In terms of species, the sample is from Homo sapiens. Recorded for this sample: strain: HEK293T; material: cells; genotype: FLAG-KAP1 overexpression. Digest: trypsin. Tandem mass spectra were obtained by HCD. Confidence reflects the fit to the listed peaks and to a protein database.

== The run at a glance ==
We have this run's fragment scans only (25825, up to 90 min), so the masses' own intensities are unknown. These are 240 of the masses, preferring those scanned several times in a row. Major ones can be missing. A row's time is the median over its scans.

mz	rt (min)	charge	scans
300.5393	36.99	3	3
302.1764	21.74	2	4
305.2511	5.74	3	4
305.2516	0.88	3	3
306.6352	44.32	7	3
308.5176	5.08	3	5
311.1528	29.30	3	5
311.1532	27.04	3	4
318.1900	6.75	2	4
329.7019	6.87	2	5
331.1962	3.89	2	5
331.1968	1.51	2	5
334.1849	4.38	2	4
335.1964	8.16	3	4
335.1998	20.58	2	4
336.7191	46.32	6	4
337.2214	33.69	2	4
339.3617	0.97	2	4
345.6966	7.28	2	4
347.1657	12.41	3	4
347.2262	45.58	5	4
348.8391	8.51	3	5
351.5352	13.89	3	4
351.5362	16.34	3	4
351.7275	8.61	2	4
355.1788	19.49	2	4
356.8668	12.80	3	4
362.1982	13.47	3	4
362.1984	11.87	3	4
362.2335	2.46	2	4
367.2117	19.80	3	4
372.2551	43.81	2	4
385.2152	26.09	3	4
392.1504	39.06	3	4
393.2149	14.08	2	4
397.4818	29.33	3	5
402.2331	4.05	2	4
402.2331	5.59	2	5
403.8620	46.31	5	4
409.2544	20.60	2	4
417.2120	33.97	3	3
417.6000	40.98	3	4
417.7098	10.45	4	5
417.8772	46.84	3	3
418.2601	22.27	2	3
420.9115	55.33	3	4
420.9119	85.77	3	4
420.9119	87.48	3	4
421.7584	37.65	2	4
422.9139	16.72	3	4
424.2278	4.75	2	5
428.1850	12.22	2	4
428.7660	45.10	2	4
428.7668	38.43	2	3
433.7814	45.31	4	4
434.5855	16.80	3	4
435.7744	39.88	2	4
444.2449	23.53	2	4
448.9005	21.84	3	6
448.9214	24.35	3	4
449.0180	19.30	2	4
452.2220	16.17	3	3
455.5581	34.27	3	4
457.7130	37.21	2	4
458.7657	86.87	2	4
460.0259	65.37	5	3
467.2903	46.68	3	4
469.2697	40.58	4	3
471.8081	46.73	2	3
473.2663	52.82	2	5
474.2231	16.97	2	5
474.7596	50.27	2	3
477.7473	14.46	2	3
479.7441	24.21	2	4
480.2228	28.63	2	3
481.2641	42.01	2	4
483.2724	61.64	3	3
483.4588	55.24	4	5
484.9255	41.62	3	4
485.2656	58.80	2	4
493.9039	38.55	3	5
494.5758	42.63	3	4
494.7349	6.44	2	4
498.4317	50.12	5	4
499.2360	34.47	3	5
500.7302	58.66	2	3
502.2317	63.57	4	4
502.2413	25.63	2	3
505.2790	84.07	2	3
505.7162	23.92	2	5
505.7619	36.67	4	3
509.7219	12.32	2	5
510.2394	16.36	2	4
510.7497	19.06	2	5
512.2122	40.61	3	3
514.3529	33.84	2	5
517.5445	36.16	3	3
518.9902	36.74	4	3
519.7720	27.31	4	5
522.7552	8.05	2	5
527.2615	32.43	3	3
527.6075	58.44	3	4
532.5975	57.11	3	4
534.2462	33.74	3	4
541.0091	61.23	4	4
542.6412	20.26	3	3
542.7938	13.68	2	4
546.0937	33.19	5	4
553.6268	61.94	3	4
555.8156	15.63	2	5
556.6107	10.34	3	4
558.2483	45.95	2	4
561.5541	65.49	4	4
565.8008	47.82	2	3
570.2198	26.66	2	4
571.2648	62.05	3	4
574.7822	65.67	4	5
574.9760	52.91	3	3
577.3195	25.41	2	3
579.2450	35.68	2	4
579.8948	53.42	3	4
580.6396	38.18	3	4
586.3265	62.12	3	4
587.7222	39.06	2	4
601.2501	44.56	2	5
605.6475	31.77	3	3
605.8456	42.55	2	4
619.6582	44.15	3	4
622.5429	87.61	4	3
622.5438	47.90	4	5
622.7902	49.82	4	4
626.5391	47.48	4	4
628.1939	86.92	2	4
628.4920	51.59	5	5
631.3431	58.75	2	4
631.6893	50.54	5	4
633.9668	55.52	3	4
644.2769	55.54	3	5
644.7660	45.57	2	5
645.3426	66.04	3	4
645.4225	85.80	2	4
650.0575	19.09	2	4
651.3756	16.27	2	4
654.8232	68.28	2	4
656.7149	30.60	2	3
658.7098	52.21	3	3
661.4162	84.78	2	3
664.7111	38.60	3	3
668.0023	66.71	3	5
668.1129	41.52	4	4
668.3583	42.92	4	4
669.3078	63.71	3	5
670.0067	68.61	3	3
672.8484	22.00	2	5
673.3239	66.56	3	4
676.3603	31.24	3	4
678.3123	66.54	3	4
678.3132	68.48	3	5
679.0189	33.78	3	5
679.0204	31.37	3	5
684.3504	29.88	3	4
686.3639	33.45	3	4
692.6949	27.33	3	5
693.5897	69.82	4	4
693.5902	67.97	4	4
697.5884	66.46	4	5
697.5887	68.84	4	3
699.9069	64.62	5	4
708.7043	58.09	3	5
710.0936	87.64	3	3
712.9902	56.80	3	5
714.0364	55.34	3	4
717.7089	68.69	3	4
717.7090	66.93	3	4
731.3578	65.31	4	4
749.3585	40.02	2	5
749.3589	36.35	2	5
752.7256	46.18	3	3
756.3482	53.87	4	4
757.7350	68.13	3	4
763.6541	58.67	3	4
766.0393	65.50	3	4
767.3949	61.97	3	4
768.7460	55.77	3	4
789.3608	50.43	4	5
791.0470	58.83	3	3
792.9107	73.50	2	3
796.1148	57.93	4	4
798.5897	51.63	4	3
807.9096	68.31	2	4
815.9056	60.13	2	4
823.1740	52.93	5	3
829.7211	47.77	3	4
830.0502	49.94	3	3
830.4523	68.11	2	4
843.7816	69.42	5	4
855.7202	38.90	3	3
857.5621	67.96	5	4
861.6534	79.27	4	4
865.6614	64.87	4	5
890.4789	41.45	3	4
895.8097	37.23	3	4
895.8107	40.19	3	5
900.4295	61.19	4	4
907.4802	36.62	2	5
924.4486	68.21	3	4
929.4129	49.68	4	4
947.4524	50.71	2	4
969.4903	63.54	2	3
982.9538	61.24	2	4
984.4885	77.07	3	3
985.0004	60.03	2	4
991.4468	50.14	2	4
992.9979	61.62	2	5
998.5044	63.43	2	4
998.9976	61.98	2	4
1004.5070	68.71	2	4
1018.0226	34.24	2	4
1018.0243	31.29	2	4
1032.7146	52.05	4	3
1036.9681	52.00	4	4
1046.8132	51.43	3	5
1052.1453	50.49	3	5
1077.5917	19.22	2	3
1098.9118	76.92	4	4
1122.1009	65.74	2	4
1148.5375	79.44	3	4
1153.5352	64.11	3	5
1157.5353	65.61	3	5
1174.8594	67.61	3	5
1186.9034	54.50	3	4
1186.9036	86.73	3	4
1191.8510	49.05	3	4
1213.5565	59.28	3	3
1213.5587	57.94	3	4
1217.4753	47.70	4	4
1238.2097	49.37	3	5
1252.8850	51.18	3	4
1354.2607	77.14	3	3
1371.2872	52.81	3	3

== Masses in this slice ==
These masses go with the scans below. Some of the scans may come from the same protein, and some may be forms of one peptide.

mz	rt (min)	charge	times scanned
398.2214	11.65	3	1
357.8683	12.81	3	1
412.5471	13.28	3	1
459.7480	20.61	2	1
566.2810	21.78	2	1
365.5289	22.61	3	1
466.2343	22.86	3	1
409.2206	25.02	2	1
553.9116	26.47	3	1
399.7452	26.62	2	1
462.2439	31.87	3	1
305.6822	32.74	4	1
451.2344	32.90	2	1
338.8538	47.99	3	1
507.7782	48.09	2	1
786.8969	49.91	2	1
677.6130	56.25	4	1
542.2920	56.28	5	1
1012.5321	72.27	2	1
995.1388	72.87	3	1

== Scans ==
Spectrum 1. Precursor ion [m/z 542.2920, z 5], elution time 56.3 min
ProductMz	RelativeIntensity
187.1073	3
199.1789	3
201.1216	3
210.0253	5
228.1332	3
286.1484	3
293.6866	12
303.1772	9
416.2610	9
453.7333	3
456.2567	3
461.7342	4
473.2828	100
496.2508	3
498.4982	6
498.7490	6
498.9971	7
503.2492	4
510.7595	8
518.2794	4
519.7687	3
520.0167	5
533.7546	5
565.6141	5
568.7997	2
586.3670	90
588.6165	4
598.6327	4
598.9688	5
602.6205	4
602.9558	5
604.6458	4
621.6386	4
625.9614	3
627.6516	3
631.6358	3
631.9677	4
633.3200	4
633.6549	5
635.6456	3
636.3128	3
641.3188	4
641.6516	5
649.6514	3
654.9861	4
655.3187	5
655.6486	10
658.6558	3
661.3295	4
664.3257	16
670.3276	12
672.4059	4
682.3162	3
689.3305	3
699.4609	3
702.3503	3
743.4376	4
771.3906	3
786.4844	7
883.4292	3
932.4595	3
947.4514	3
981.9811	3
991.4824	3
Peptide: HWASSPLHIM(+15.99)DFQKWKLIGLQR - fairly confident, 90%
Source protein: Guanine nucleotide exchange protein SMCR8 (SMCR8, Q8TEV9)
Peaks accounted for: 303.18 y2, 416.26 y3, 473.28 y4, 586.37 y5, 293.69 y5++, 670.33 b16+++, 286.15 y2-NH3, 456.26 y4-NH3

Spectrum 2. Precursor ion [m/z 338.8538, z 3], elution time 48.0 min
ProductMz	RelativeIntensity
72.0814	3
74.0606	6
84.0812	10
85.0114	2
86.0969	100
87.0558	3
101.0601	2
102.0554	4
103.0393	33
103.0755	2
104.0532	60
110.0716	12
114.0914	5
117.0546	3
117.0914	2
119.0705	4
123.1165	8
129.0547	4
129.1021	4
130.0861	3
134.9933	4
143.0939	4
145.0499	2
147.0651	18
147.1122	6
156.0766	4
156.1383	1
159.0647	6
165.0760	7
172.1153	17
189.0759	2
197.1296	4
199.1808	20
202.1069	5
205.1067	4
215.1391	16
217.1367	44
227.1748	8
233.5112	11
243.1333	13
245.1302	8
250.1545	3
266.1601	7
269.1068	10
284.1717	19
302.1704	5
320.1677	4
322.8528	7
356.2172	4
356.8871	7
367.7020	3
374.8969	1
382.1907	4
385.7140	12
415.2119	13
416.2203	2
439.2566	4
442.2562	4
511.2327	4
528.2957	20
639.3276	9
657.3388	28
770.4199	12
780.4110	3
Peptide: MILEIMHK - confident, 99%
Source protein: Insulin-like growth factor 2 mRNA-binding protein 1 (IGF2BP1, Q9NZI8)
Peaks accounted for: 147.11 y1, 74.06 y1++, 284.17 y2, 415.21 y3, 528.30 y4, 657.34 y5, 770.42 y6, 385.71 y6++, 442.26 y7++, 245.13 b2, 129.10 y1-H2O, 130.09 y1-NH3, 266.16 y2-H2O, 639.33 y5-H2O, 320.17 y5-H2O++, 217.14 a2, 199.18 int(IL-CO), 215.14 int(LE-CO), 227.17 int(IL), 243.13 int(LE), 269.11 int(MH), 356.22 int(ILE), 382.19 int(IMH), 511.23 int(EIMH), 84.08 Imm-K-NH3, 86.10 Imm-L/I, 102.06 Imm-E, 104.05 Imm-M, 110.07 Imm-H

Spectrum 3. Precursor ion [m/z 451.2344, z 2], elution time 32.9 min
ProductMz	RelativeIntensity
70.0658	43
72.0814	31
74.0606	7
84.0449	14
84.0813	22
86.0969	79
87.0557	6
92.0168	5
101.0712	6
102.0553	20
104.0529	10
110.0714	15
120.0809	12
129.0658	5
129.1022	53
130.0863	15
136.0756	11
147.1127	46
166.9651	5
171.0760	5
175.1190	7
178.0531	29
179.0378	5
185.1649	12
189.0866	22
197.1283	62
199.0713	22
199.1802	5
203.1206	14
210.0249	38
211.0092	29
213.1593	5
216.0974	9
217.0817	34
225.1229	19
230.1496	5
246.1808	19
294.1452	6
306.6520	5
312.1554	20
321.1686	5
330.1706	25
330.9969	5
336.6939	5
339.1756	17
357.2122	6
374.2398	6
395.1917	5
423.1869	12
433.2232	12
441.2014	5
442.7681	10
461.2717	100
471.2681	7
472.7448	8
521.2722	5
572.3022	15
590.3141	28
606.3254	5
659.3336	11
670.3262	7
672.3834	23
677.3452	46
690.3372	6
Peptide: (-17.03)-QLSESQVK - confident, 99%
Source protein: Serine/threonine-protein phosphatase 2A catalytic subunit alpha isoform (PPP2CA, P67775)
Peaks accounted for: 147.11 y1, 246.18 y2, 374.24 y3, 461.27 y4, 590.31 y5, 677.35 y6, 339.18 y6++, 225.12 b2, 312.16 b3, 441.20 b4, 129.10 y1-H2O, 130.09 y1-NH3, 357.21 y3-NH3, 572.30 y5-H2O, 659.33 y6-H2O, 330.17 y6-H2O++, 294.15 b3-H2O, 423.19 b4-H2O, 84.04 a1, 197.13 a2, 189.09 int(SE-CO), 199.07 int(SE-H2O), 216.10 int(SQ), 217.08 int(SE), 72.08 Imm-V, 84.08 Imm-K-NH3, 86.10 Imm-L/I, 101.07 Imm-Q, 102.06 Imm-E

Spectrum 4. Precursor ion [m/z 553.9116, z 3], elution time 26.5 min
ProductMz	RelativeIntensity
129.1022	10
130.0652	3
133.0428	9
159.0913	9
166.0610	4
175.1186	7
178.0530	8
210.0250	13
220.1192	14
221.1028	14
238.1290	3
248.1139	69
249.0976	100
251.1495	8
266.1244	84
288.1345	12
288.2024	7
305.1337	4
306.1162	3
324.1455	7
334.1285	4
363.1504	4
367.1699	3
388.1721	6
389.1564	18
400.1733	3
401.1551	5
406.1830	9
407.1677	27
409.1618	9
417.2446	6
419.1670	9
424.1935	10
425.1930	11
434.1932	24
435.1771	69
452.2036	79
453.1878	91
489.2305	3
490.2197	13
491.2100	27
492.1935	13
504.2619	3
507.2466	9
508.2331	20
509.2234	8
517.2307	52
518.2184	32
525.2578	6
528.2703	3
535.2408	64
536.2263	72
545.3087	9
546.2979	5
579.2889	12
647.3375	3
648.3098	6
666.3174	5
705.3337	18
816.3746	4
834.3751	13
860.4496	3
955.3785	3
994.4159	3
Peptide: IHAGEASC(+57.02)EC(+57.02)QEIR - fairly confident, 90%
Source protein: Zinc finger protein 333 (ZNF333, Q96JL9)
Peaks accounted for: 175.12 y1, 288.20 y2, 417.24 y3, 545.31 y4, 705.33 y5, 834.38 y6, 251.15 b2, 579.29 b6, 666.32 b7, 648.31 b7-H2O, 133.04 Imm-C(cam)

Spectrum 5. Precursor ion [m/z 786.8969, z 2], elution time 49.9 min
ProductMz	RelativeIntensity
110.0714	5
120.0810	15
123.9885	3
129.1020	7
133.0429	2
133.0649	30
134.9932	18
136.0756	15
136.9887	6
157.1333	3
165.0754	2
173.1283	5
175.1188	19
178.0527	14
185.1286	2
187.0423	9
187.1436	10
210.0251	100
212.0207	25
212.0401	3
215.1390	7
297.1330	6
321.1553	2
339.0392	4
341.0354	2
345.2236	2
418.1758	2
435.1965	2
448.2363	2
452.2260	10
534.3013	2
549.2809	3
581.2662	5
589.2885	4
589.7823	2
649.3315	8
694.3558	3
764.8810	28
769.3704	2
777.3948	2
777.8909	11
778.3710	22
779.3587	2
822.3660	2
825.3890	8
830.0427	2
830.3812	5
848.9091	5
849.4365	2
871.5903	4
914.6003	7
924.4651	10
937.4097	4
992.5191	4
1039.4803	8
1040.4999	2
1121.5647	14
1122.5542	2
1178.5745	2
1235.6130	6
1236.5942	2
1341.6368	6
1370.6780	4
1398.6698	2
Peptide: TLYRDVMLENYR - confident, 99%
Source protein: Zinc finger protein 765 (ZNF765, Q7L2R6) (or a close relative)
Peaks accounted for: 175.12 y1, 452.23 y3, 581.27 y4, 694.36 y5, 825.39 y6, 924.47 y7, 1039.48 y8, 215.14 b2, 534.30 b4, 649.33 b5, 992.52 b8, 1121.56 b9, 1235.61 b10, 1398.67 b11, 321.16 y2-NH3, 435.20 y3-NH3, 1178.57 y9-NH3, 589.29 y9-H2O++, 589.78 y9-NH3++, 1341.64 y10-NH3, 187.14 a2, 1370.68 a11, 777.89 parent-H2O++, 778.37 parent-NH3++, 136.08 Imm-Y

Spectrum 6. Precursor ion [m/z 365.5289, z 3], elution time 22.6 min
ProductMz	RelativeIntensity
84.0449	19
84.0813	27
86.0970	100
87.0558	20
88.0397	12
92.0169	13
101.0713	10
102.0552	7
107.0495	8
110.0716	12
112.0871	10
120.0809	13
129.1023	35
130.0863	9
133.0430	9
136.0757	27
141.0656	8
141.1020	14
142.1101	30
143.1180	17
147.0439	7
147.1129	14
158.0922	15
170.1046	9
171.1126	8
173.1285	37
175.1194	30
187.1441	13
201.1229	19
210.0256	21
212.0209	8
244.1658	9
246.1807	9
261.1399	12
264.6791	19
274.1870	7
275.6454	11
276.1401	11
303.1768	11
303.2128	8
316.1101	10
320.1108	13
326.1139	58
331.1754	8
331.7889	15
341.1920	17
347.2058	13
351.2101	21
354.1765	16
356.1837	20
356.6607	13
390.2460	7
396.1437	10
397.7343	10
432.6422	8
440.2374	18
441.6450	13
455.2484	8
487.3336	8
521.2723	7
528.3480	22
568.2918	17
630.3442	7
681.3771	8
Peptide: NADLIQHQR - confident, 99%
Source protein: Zinc finger protein 773 (ZNF773, Q6PK81)
Peaks accounted for: 175.12 y1, 303.18 y2, 440.24 y3, 568.29 y4, 681.38 y5, 341.19 y5++, 397.73 y6++, 455.25 y7++, 276.14 y4-NH3++, 87.06 a1, 158.09 a2, 84.04 Imm-Q-NH3, 86.10 Imm-L/I, 88.04 Imm-D, 101.07 Imm-Q, 110.07 Imm-H, 112.09 Imm-R-NH3

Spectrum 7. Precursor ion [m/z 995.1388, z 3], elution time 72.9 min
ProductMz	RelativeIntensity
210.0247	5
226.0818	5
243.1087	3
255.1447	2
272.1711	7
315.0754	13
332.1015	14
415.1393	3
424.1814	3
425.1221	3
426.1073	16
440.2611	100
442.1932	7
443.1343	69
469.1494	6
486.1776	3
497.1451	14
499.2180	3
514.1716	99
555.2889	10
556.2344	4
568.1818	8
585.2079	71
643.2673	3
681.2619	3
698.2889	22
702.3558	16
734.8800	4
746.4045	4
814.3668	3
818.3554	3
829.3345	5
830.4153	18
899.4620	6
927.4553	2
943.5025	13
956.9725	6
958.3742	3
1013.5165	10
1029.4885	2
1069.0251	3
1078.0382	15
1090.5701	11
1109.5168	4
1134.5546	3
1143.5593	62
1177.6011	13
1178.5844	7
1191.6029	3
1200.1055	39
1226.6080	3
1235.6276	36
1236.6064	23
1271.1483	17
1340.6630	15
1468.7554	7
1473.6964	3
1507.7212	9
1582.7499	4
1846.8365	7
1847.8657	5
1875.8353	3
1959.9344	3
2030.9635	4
Peptide: C(+57.02)GNQ(-17.03)AAIMELDDTLKYSFLQFDPAPR - tentative, 60% or C(+57.02)GN(-17.03)QAAIMELDDTLKYSFLQFDPAPR - doubtful, 30%
The fragments leave the site open.
Source protein: Serine/threonine-protein phosphatase 2A catalytic subunit alpha isoform (PPP2CA, P67775) (or a close relative)
Fragments explained for the first candidate: 272.17 y2, 440.26 y4, 555.29 y5, 702.36 y6, 830.42 y7, 943.50 y8, 1090.57 y9, 1177.60 y10, 1340.66 y11, 1468.76 y12, 734.88 y12++, 899.46 y15++, 956.97 y16++, 1013.52 y17++, 1078.04 y18++, 1143.56 y19++, 1200.11 y20++, 1235.63 y21++, 1271.15 y22++, 332.10 b3, 443.13 b4, 514.17 b5, 585.21 b6, 698.29 b7, 829.33 b8, 958.37 b9, 255.14 y2-NH3, 1069.03 y18-H2O++, 1134.55 y19-H2O++, 1226.61 y21-H2O++, 315.08 b3-NH3, 425.12 b4-H2O, 426.11 b4-NH3, 497.15 b5-NH3, 568.18 b6-NH3, 681.26 b7-NH3, 1875.84 b17-H2O, 415.14 a4, 486.18 a5, 226.08 int(NQ(-17.03))

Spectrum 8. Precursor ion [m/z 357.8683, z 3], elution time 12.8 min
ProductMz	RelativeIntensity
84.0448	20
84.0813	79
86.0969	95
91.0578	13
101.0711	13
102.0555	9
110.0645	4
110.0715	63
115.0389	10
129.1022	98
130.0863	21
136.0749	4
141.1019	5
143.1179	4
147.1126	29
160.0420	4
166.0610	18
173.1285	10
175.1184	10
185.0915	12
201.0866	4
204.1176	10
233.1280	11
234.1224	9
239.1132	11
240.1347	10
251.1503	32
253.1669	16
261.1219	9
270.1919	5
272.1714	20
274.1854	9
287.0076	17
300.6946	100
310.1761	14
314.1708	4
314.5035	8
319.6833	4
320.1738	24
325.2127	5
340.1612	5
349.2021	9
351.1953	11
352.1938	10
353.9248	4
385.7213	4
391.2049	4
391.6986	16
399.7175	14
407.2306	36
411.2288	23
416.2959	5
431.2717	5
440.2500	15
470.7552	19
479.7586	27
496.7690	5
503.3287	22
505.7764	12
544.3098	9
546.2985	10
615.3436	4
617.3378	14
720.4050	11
Peptide: IHTGQKPYK - tentative, 50% or LHTGQKPYK - tentative, 50%
Leucine and isoleucine cannot be told apart here.
Source protein: Zinc finger protein 765 (ZNF765, Q7L2R6) (or a close relative)
Fragments explained for the first candidate: 147.11 y1, 310.18 y2, 407.23 y3, 204.12 y3++, 720.41 y6, 411.23 y7++, 479.76 y8++, 320.17 y8+++, 251.15 b2, 352.19 b3, 129.10 y1-H2O, 130.09 y1-NH3, 470.76 y8-H2O++, 391.20 b4-H2O, 84.04 Imm-Q-NH3, 84.08 Imm-K-NH3, 86.10 Imm-L/I, 101.07 Imm-Q, 110.07 Imm-H, 136.07 Imm-Y

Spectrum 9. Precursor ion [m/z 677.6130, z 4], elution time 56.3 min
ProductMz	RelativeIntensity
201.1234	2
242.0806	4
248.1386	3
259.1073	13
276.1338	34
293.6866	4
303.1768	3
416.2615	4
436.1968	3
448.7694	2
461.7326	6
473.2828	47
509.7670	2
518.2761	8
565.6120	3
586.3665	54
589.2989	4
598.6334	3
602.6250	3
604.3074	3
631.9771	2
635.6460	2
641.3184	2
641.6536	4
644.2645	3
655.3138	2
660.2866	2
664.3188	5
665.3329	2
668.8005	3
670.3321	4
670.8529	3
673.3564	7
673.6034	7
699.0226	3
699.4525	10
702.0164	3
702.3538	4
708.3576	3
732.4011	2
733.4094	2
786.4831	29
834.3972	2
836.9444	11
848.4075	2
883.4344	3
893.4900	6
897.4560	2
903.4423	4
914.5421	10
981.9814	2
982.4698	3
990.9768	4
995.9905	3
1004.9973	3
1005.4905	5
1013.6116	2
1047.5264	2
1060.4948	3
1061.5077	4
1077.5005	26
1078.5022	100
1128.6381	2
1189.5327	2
Same neutral mass as scan 1, at another charge and at about the same time. The peaks in common include that scan's b16+++, y2, y3, y4, y5 and y5++.
Peptide: HWASSPLHIM(+15.99)DFQKWKLIGLQR - fairly confident, 90%
Source protein: Guanine nucleotide exchange protein SMCR8 (SMCR8, Q8TEV9)
Peaks accounted for: 303.18 y2, 416.26 y3, 473.28 y4, 586.37 y5, 293.69 y5++, 699.45 y6, 565.61 b14+++, 1005.00 b16++, 670.33 b16+++, 995.99 b16-H2O++, 673.36 parent-NH3++++, 673.60 parent-NH3++++ iso1, 1005.49 b16++ iso1

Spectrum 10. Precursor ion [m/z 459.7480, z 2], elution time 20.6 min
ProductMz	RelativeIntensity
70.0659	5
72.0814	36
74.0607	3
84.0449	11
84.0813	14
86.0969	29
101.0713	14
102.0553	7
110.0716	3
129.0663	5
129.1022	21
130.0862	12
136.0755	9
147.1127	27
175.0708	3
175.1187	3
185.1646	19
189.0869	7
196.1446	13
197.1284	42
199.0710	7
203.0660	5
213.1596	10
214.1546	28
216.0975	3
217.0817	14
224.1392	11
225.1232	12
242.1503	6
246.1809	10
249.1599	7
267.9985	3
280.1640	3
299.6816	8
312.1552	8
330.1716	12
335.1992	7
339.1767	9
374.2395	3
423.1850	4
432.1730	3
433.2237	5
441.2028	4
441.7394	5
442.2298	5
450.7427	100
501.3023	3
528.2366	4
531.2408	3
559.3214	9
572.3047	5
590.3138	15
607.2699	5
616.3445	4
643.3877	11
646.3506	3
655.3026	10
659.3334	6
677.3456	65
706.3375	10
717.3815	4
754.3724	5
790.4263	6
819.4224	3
Relative to scan 3, this peptide measures about 17.03 Da heavier. Recurring here: that scan's y1, y2, y3, y5, y6 and y6++. Moved by the same mass: that scan's b2 to 242.15.
Peptide: QLSESQVK - confident, 99%
Source protein: Serine/threonine-protein phosphatase 2A catalytic subunit alpha isoform (PPP2CA, P67775)
Peaks accounted for: 147.11 y1, 246.18 y2, 374.24 y3, 590.31 y5, 677.35 y6, 339.18 y6++, 790.43 y7, 242.15 b2, 129.10 y1-H2O, 130.09 y1-NH3, 572.30 y5-H2O, 659.33 y6-H2O, 330.17 y6-H2O++, 224.14 b2-H2O, 225.12 b2-NH3, 312.16 b3-NH3, 655.30 b6-H2O, 754.37 b7-H2O, 101.07 a1, 214.15 a2, 450.74 parent-H2O++, 189.09 int(SE-CO), 199.07 int(SE-H2O), 216.10 int(SQ), 217.08 int(SE), 432.17 int(SESQ), 72.08 Imm-V, 84.04 Imm-E-H2O, 84.08 Imm-K-NH3, 86.10 Imm-L/I, 102.06 Imm-E

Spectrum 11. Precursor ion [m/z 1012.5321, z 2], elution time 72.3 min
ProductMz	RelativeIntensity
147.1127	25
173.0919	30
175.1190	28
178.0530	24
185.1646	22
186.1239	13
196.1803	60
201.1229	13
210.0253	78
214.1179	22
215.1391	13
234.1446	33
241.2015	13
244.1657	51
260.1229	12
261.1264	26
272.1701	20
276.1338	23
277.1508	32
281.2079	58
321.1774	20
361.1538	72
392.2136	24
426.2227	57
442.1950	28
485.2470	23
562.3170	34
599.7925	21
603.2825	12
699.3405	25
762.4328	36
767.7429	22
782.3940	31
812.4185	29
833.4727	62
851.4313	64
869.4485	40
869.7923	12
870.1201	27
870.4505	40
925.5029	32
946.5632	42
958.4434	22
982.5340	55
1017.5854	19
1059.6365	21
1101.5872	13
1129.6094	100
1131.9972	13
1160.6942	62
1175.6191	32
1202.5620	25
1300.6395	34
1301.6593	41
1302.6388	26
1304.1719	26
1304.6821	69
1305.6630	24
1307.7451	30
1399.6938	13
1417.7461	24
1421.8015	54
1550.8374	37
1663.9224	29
Peptide: NVM(+15.99)LENFTLLASLGLASSK - fairly confident, 90%
Source protein: Zinc finger protein 773 (ZNF773, Q6PK81) (or a close relative)
Peaks accounted for: 147.11 y1, 234.14 y2, 321.18 y3, 392.21 y4, 562.32 y6, 762.43 y8, 833.47 y9, 946.56 y10, 1059.64 y11, 1160.69 y12, 1307.75 y13, 1421.80 y14, 1550.84 y15, 1663.92 y16, 214.12 b2, 361.15 b3, 603.28 b5, 186.12 a2

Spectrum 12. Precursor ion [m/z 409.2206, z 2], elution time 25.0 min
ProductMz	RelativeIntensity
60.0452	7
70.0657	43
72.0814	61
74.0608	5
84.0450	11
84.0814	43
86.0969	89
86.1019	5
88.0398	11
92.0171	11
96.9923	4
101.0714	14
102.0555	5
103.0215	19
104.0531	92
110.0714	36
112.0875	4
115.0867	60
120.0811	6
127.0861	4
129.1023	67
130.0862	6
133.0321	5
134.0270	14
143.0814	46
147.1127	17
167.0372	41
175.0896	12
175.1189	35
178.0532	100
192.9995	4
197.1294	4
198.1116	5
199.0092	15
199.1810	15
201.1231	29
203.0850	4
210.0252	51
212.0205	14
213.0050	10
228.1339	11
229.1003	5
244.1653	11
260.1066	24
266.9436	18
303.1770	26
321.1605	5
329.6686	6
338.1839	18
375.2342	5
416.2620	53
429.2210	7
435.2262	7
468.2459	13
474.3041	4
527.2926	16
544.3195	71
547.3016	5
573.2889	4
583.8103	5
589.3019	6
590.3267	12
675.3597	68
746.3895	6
Peptide: AAMQIQR - confident, 99%
Source protein: Zinc finger protein 333 (ZNF333, Q96JL9)
Peaks accounted for: 175.12 y1, 303.18 y2, 416.26 y3, 544.32 y4, 675.36 y5, 338.18 y5++, 746.39 y6, 143.08 b2, 527.29 y4-NH3, 329.67 y5-NH3++, 115.09 a2, 175.09 int(AM-CO), 203.09 int(AM), 260.11 int(MQ), 84.05 Imm-Q-NH3, 86.10 Imm-L/I, 101.07 Imm-Q, 104.05 Imm-M, 112.09 Imm-R-NH3

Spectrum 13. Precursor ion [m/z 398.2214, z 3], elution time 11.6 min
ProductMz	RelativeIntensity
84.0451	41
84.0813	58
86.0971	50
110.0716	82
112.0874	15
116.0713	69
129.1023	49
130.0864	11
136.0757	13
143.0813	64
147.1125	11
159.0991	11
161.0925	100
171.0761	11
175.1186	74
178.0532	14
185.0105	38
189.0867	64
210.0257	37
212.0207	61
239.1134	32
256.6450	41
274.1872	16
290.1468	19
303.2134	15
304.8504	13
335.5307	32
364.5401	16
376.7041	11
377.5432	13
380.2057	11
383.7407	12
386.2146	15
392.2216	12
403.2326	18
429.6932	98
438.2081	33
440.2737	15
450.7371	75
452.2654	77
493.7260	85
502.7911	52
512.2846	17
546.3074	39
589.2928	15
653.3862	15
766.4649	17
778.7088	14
Peptide: TSTHLNVHKR - confident, 99%
Source protein: Zinc finger protein 333 (ZNF333, Q96JL9)
Peaks accounted for: 175.12 y1, 303.21 y2, 440.27 y3, 653.39 y5, 766.46 y6, 383.74 y6++, 452.27 y7++, 502.79 y8++, 335.53 y8+++, 546.31 y9++, 364.54 y9+++, 189.09 b2, 171.08 b2-H2O, 161.09 a2, 392.22 parent-H2O+++, 84.08 Imm-K-NH3, 86.10 Imm-L/I, 110.07 Imm-H, 112.09 Imm-R-NH3

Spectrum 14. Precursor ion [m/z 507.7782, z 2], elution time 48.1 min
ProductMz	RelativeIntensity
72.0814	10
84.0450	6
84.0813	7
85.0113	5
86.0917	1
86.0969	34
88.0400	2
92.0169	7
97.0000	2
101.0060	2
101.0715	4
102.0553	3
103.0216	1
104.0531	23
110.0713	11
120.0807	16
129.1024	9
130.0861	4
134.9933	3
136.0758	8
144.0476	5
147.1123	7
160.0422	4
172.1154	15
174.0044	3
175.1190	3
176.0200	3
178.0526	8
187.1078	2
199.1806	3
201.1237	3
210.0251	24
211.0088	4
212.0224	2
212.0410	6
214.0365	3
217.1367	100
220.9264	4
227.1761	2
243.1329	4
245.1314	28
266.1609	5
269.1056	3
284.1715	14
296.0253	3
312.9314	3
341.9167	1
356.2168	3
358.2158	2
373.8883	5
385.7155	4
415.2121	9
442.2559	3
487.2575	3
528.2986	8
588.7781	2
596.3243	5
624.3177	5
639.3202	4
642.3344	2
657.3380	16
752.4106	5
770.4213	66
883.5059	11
The same neutral mass as scan 2, at another charge and at about the same time. The peaks in common include that scan's y1, y2, y3, y4, y5, y6, y6++ and y7++.
Peptide: MILEIMHK - confident, 99%
Source protein: Insulin-like growth factor 2 mRNA-binding protein 1 (IGF2BP1, Q9NZI8)
Peaks accounted for: 147.11 y1, 284.17 y2, 415.21 y3, 528.30 y4, 657.34 y5, 770.42 y6, 385.72 y6++, 883.51 y7, 442.26 y7++, 245.13 b2, 358.22 b3, 487.26 b4, 129.10 y1-H2O, 130.09 y1-NH3, 266.16 y2-H2O, 752.41 y6-H2O, 217.14 a2, 199.18 int(IL-CO), 227.18 int(IL), 243.13 int(LE), 269.11 int(MH), 356.22 int(ILE), 84.05 Imm-E-H2O, 84.08 Imm-K-NH3, 86.10 Imm-L/I, 102.06 Imm-E, 104.05 Imm-M, 110.07 Imm-H

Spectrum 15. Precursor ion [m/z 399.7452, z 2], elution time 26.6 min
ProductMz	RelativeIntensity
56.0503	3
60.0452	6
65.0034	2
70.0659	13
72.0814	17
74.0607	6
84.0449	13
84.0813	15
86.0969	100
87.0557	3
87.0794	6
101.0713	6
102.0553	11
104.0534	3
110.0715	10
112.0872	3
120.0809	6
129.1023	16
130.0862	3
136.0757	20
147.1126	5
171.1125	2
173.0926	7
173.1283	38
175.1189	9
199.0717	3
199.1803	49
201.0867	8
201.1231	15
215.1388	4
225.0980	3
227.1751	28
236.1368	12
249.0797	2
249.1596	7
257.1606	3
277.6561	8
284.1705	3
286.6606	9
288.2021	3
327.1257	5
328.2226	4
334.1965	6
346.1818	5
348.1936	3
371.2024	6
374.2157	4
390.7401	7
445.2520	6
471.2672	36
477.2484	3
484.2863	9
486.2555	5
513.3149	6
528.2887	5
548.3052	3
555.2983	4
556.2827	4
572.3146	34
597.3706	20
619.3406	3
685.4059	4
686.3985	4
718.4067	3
Peptide: LLTPAQR - confident, 98%
Source protein: Zinc finger protein 25 (ZNF25, P17030)
Peaks accounted for: 175.12 y1, 374.22 y3, 471.27 y4, 236.14 y4++, 572.31 y5, 286.66 y5++, 227.18 b2, 328.22 b3, 277.66 y5-H2O++, 334.20 y6-H2O++, 199.18 a2, 390.74 parent-H2O++, 215.14 int(LT), 70.07 Imm-P, 74.06 Imm-T, 84.04 Imm-Q-NH3, 86.10 Imm-L/I, 101.07 Imm-Q, 112.09 Imm-R-NH3

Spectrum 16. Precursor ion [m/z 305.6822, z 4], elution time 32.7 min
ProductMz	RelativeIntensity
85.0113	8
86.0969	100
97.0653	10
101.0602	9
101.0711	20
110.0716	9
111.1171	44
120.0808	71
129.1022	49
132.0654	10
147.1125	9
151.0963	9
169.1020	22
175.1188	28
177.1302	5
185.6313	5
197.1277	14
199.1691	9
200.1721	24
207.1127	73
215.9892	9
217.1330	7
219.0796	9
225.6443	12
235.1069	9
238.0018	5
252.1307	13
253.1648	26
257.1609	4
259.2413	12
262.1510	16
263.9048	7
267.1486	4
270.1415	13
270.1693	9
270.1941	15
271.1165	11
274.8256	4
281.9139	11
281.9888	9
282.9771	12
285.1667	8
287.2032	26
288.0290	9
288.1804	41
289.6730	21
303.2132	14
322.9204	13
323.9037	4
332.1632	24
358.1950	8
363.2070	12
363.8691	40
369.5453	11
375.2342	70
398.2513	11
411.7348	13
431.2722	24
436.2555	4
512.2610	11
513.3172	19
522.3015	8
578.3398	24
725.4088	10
Peptide: LRQPFFQKR - confident, 99%
Source protein: Protein SET (SET, Q01105) (or a close relative)
Peaks accounted for: 175.12 y1, 303.21 y2, 431.27 y3, 578.34 y4, 289.67 y4++, 725.41 y5, 363.21 y5++, 411.73 y6++, 274.83 y6+++, 369.55 y8+++, 270.19 b2, 398.25 b3, 253.16 b2-NH3, 86.10 Imm-L/I, 101.07 Imm-Q, 120.08 Imm-F

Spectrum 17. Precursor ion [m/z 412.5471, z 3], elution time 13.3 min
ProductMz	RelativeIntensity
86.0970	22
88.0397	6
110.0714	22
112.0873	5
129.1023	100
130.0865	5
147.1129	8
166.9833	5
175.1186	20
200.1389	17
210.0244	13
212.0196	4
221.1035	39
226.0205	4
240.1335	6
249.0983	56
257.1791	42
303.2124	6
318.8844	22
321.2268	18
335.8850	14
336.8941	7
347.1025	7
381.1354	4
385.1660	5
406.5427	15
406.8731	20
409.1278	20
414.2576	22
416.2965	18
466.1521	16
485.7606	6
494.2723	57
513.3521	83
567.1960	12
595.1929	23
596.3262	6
Peptide: (-17.03)-QHC(+57.02)GEKPLKR - confident, 99%
Source protein: Zinc finger protein 773 (ZNF773, Q6PK81) (or a close relative)
Peaks accounted for: 175.12 y1, 303.21 y2, 416.30 y3, 513.35 y4, 257.18 y4++, 321.23 y5++, 414.26 y7++, 494.27 y8++, 249.10 b2, 409.13 b3, 466.15 b4, 595.19 b5, 200.14 y3-NH3++, 485.76 y8-NH3++, 221.10 a2, 381.14 a3, 567.20 a5, 406.54 parent-H2O+++, 406.87 parent-NH3+++, 347.10 int(C(+57.02)GE), 86.10 Imm-L/I, 110.07 Imm-H, 112.09 Imm-R-NH3

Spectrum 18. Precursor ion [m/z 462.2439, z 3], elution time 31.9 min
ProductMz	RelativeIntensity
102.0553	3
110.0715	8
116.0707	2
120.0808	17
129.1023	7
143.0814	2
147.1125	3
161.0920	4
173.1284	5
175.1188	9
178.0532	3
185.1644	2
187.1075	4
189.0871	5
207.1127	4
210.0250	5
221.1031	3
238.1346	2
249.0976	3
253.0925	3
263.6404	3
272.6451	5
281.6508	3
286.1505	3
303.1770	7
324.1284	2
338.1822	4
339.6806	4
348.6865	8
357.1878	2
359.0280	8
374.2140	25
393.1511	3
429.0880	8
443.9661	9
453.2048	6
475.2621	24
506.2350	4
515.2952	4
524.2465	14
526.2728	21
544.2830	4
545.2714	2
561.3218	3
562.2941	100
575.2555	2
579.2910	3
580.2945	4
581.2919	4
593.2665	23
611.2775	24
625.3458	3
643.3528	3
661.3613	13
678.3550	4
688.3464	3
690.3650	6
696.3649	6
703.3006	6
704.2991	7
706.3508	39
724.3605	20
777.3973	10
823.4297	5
Peptide: SIHDASLVSTAQR - confident, 99%
Source protein: Zinc finger protein 765 (ZNF765, Q7L2R6)
Peaks accounted for: 175.12 y1, 303.18 y2, 374.21 y3, 475.26 y4, 238.13 y4++, 562.29 y5, 281.65 y5++, 661.36 y6, 338.18 b3, 453.20 b4, 524.25 b5, 611.28 b6, 724.36 b7, 823.43 b8, 286.15 y2-NH3, 357.19 y3-NH3, 544.28 y5-H2O, 545.27 y5-NH3, 272.65 y5-H2O++, 643.35 y6-H2O, 506.24 b5-H2O, 593.27 b6-H2O, 706.35 b7-H2O, 173.13 a2, 696.36 a7, 161.09 int(ST-CO), 187.11 int(VS), 189.09 int(ST), 253.09 int(HD), 324.13 int(HDA), 110.07 Imm-H

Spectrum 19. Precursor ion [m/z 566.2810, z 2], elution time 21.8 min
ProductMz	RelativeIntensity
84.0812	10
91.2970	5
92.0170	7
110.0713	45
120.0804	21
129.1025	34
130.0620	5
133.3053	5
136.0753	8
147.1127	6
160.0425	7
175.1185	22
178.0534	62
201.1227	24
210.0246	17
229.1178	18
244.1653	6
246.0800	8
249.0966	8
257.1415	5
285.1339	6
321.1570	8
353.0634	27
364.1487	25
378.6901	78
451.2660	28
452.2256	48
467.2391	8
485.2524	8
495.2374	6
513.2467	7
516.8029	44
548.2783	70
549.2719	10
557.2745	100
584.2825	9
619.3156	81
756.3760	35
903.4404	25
Peptide: EVFHAGTSQR - confident, 99%
Source protein: Zinc finger protein 765 (ZNF765, Q7L2R6)
Peaks accounted for: 175.12 y1, 548.28 y5, 619.32 y6, 756.38 y7, 378.69 y7++, 903.44 y8, 452.23 y8++, 229.12 b2, 513.25 b4, 584.28 b5, 321.16 b6++, 495.24 b4-H2O, 201.12 a2, 485.25 a4, 557.27 parent-H2O++, 257.14 int(FH-CO), 285.13 int(FH), 110.07 Imm-H, 120.08 Imm-F

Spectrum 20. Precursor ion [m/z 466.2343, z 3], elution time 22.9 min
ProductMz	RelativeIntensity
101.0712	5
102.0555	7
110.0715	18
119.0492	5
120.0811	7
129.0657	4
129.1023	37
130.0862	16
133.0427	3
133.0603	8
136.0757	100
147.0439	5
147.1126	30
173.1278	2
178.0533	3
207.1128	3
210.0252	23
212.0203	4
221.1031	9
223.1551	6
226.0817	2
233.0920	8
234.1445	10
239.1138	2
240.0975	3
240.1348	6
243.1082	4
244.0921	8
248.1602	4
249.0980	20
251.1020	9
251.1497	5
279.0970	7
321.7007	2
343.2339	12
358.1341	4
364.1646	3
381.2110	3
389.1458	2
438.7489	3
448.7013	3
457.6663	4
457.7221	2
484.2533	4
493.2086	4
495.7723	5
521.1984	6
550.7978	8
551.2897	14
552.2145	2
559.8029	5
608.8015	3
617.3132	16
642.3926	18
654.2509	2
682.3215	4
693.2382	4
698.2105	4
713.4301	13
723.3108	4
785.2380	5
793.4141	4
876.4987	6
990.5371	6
Peptide: YDQNYAGNKPVK - confident, 99%
Source protein: Zinc finger protein 765 (ZNF765, Q7L2R6)
Peaks accounted for: 147.11 y1, 343.23 y3, 642.39 y6, 321.70 y6++, 713.43 y7, 876.50 y8, 438.75 y8++, 990.54 y9, 495.77 y9++, 559.80 y10++, 617.31 y11++, 279.10 b2, 521.20 b4, 129.10 y1-H2O, 130.09 y1-NH3, 551.29 y10-NH3++, 608.80 y11-NH3++, 389.15 b3-H2O, 251.10 a2, 129.07 int(AG), 243.11 int(QN), 244.09 int(DQ), 358.13 int(DQN), 101.07 Imm-Q, 136.08 Imm-Y

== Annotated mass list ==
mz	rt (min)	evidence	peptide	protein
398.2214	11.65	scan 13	TSTHLNVHKR	ZNF333
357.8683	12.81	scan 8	IHTGQKPYK (I or L uncertain)	ZNF765 (or a close relative)
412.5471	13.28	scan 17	(-17.03)-QHC(+57.02)GEKPLKR	ZNF773 (or a close relative)
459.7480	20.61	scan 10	QLSESQVK	PPP2CA
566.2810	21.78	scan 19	EVFHAGTSQR	ZNF765
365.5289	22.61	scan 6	NADLIQHQR	ZNF773
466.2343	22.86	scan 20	YDQNYAGNKPVK	ZNF765
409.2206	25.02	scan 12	AAMQIQR	ZNF333
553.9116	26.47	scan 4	IHAGEASC(+57.02)EC(+57.02)QEIR	ZNF333
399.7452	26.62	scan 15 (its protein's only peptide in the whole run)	LLTPAQR	ZNF25 (rests on one peptide)
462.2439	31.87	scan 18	SIHDASLVSTAQR	ZNF765
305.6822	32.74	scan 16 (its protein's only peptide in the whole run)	LRQPFFQKR	SET (or a close relative) (rests on one peptide)
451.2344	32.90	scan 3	(-17.03)-QLSESQVK	PPP2CA
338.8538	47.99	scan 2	MILEIMHK	IGF2BP1
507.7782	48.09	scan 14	MILEIMHK	IGF2BP1
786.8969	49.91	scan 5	TLYRDVMLENYR	ZNF765 (or a close relative)
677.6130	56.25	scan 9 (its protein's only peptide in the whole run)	HWASSPLHIM(+15.99)DFQKWKLIGLQR	SMCR8 (rests on one peptide)
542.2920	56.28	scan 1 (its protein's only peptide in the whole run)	HWASSPLHIM(+15.99)DFQKWKLIGLQR	SMCR8 (rests on one peptide)
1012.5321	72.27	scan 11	NVM(+15.99)LENFTLLASLGLASSK	ZNF773 (or a close relative)
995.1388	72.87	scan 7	C(+57.02)GNQ(-17.03)AAIMELDDTLKYSFLQFDPAPR (site uncertain)	PPP2CA (or a close relative)

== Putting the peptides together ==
- Scans 3, 7 and 10: 2 peptides of Serine/threonine-protein phosphatase 2A catalytic subunit alpha isoform (PPP2CA, P67775). These scans cover residues 22-29 and 269-294 of its 309 residues. 1 of the peptides could also come from a close relative.
- Scans 4, 12 and 13: 3 peptides of Zinc finger protein 333 (ZNF333, Q96JL9). These scans cover residues 145-151, 331-344 and 517-526 of its 665 residues.
- Scans 5, 8, 18, 19 and 20: 5 peptides of Zinc finger protein 765 (ZNF765, Q7L2R6). These scans cover residues 31-42, 67-76, 126-137, 167-179 and 487-495 of its 523 residues. 2 of the peptides could also come from a close relative.
- Scans 6, 11 and 17: 3 peptides of Zinc finger protein 773 (ZNF773, Q6PK81). These scans cover residues 42-60, 118-127 and 259-267 of its 442 residues. 2 of the peptides could also come from a close relative.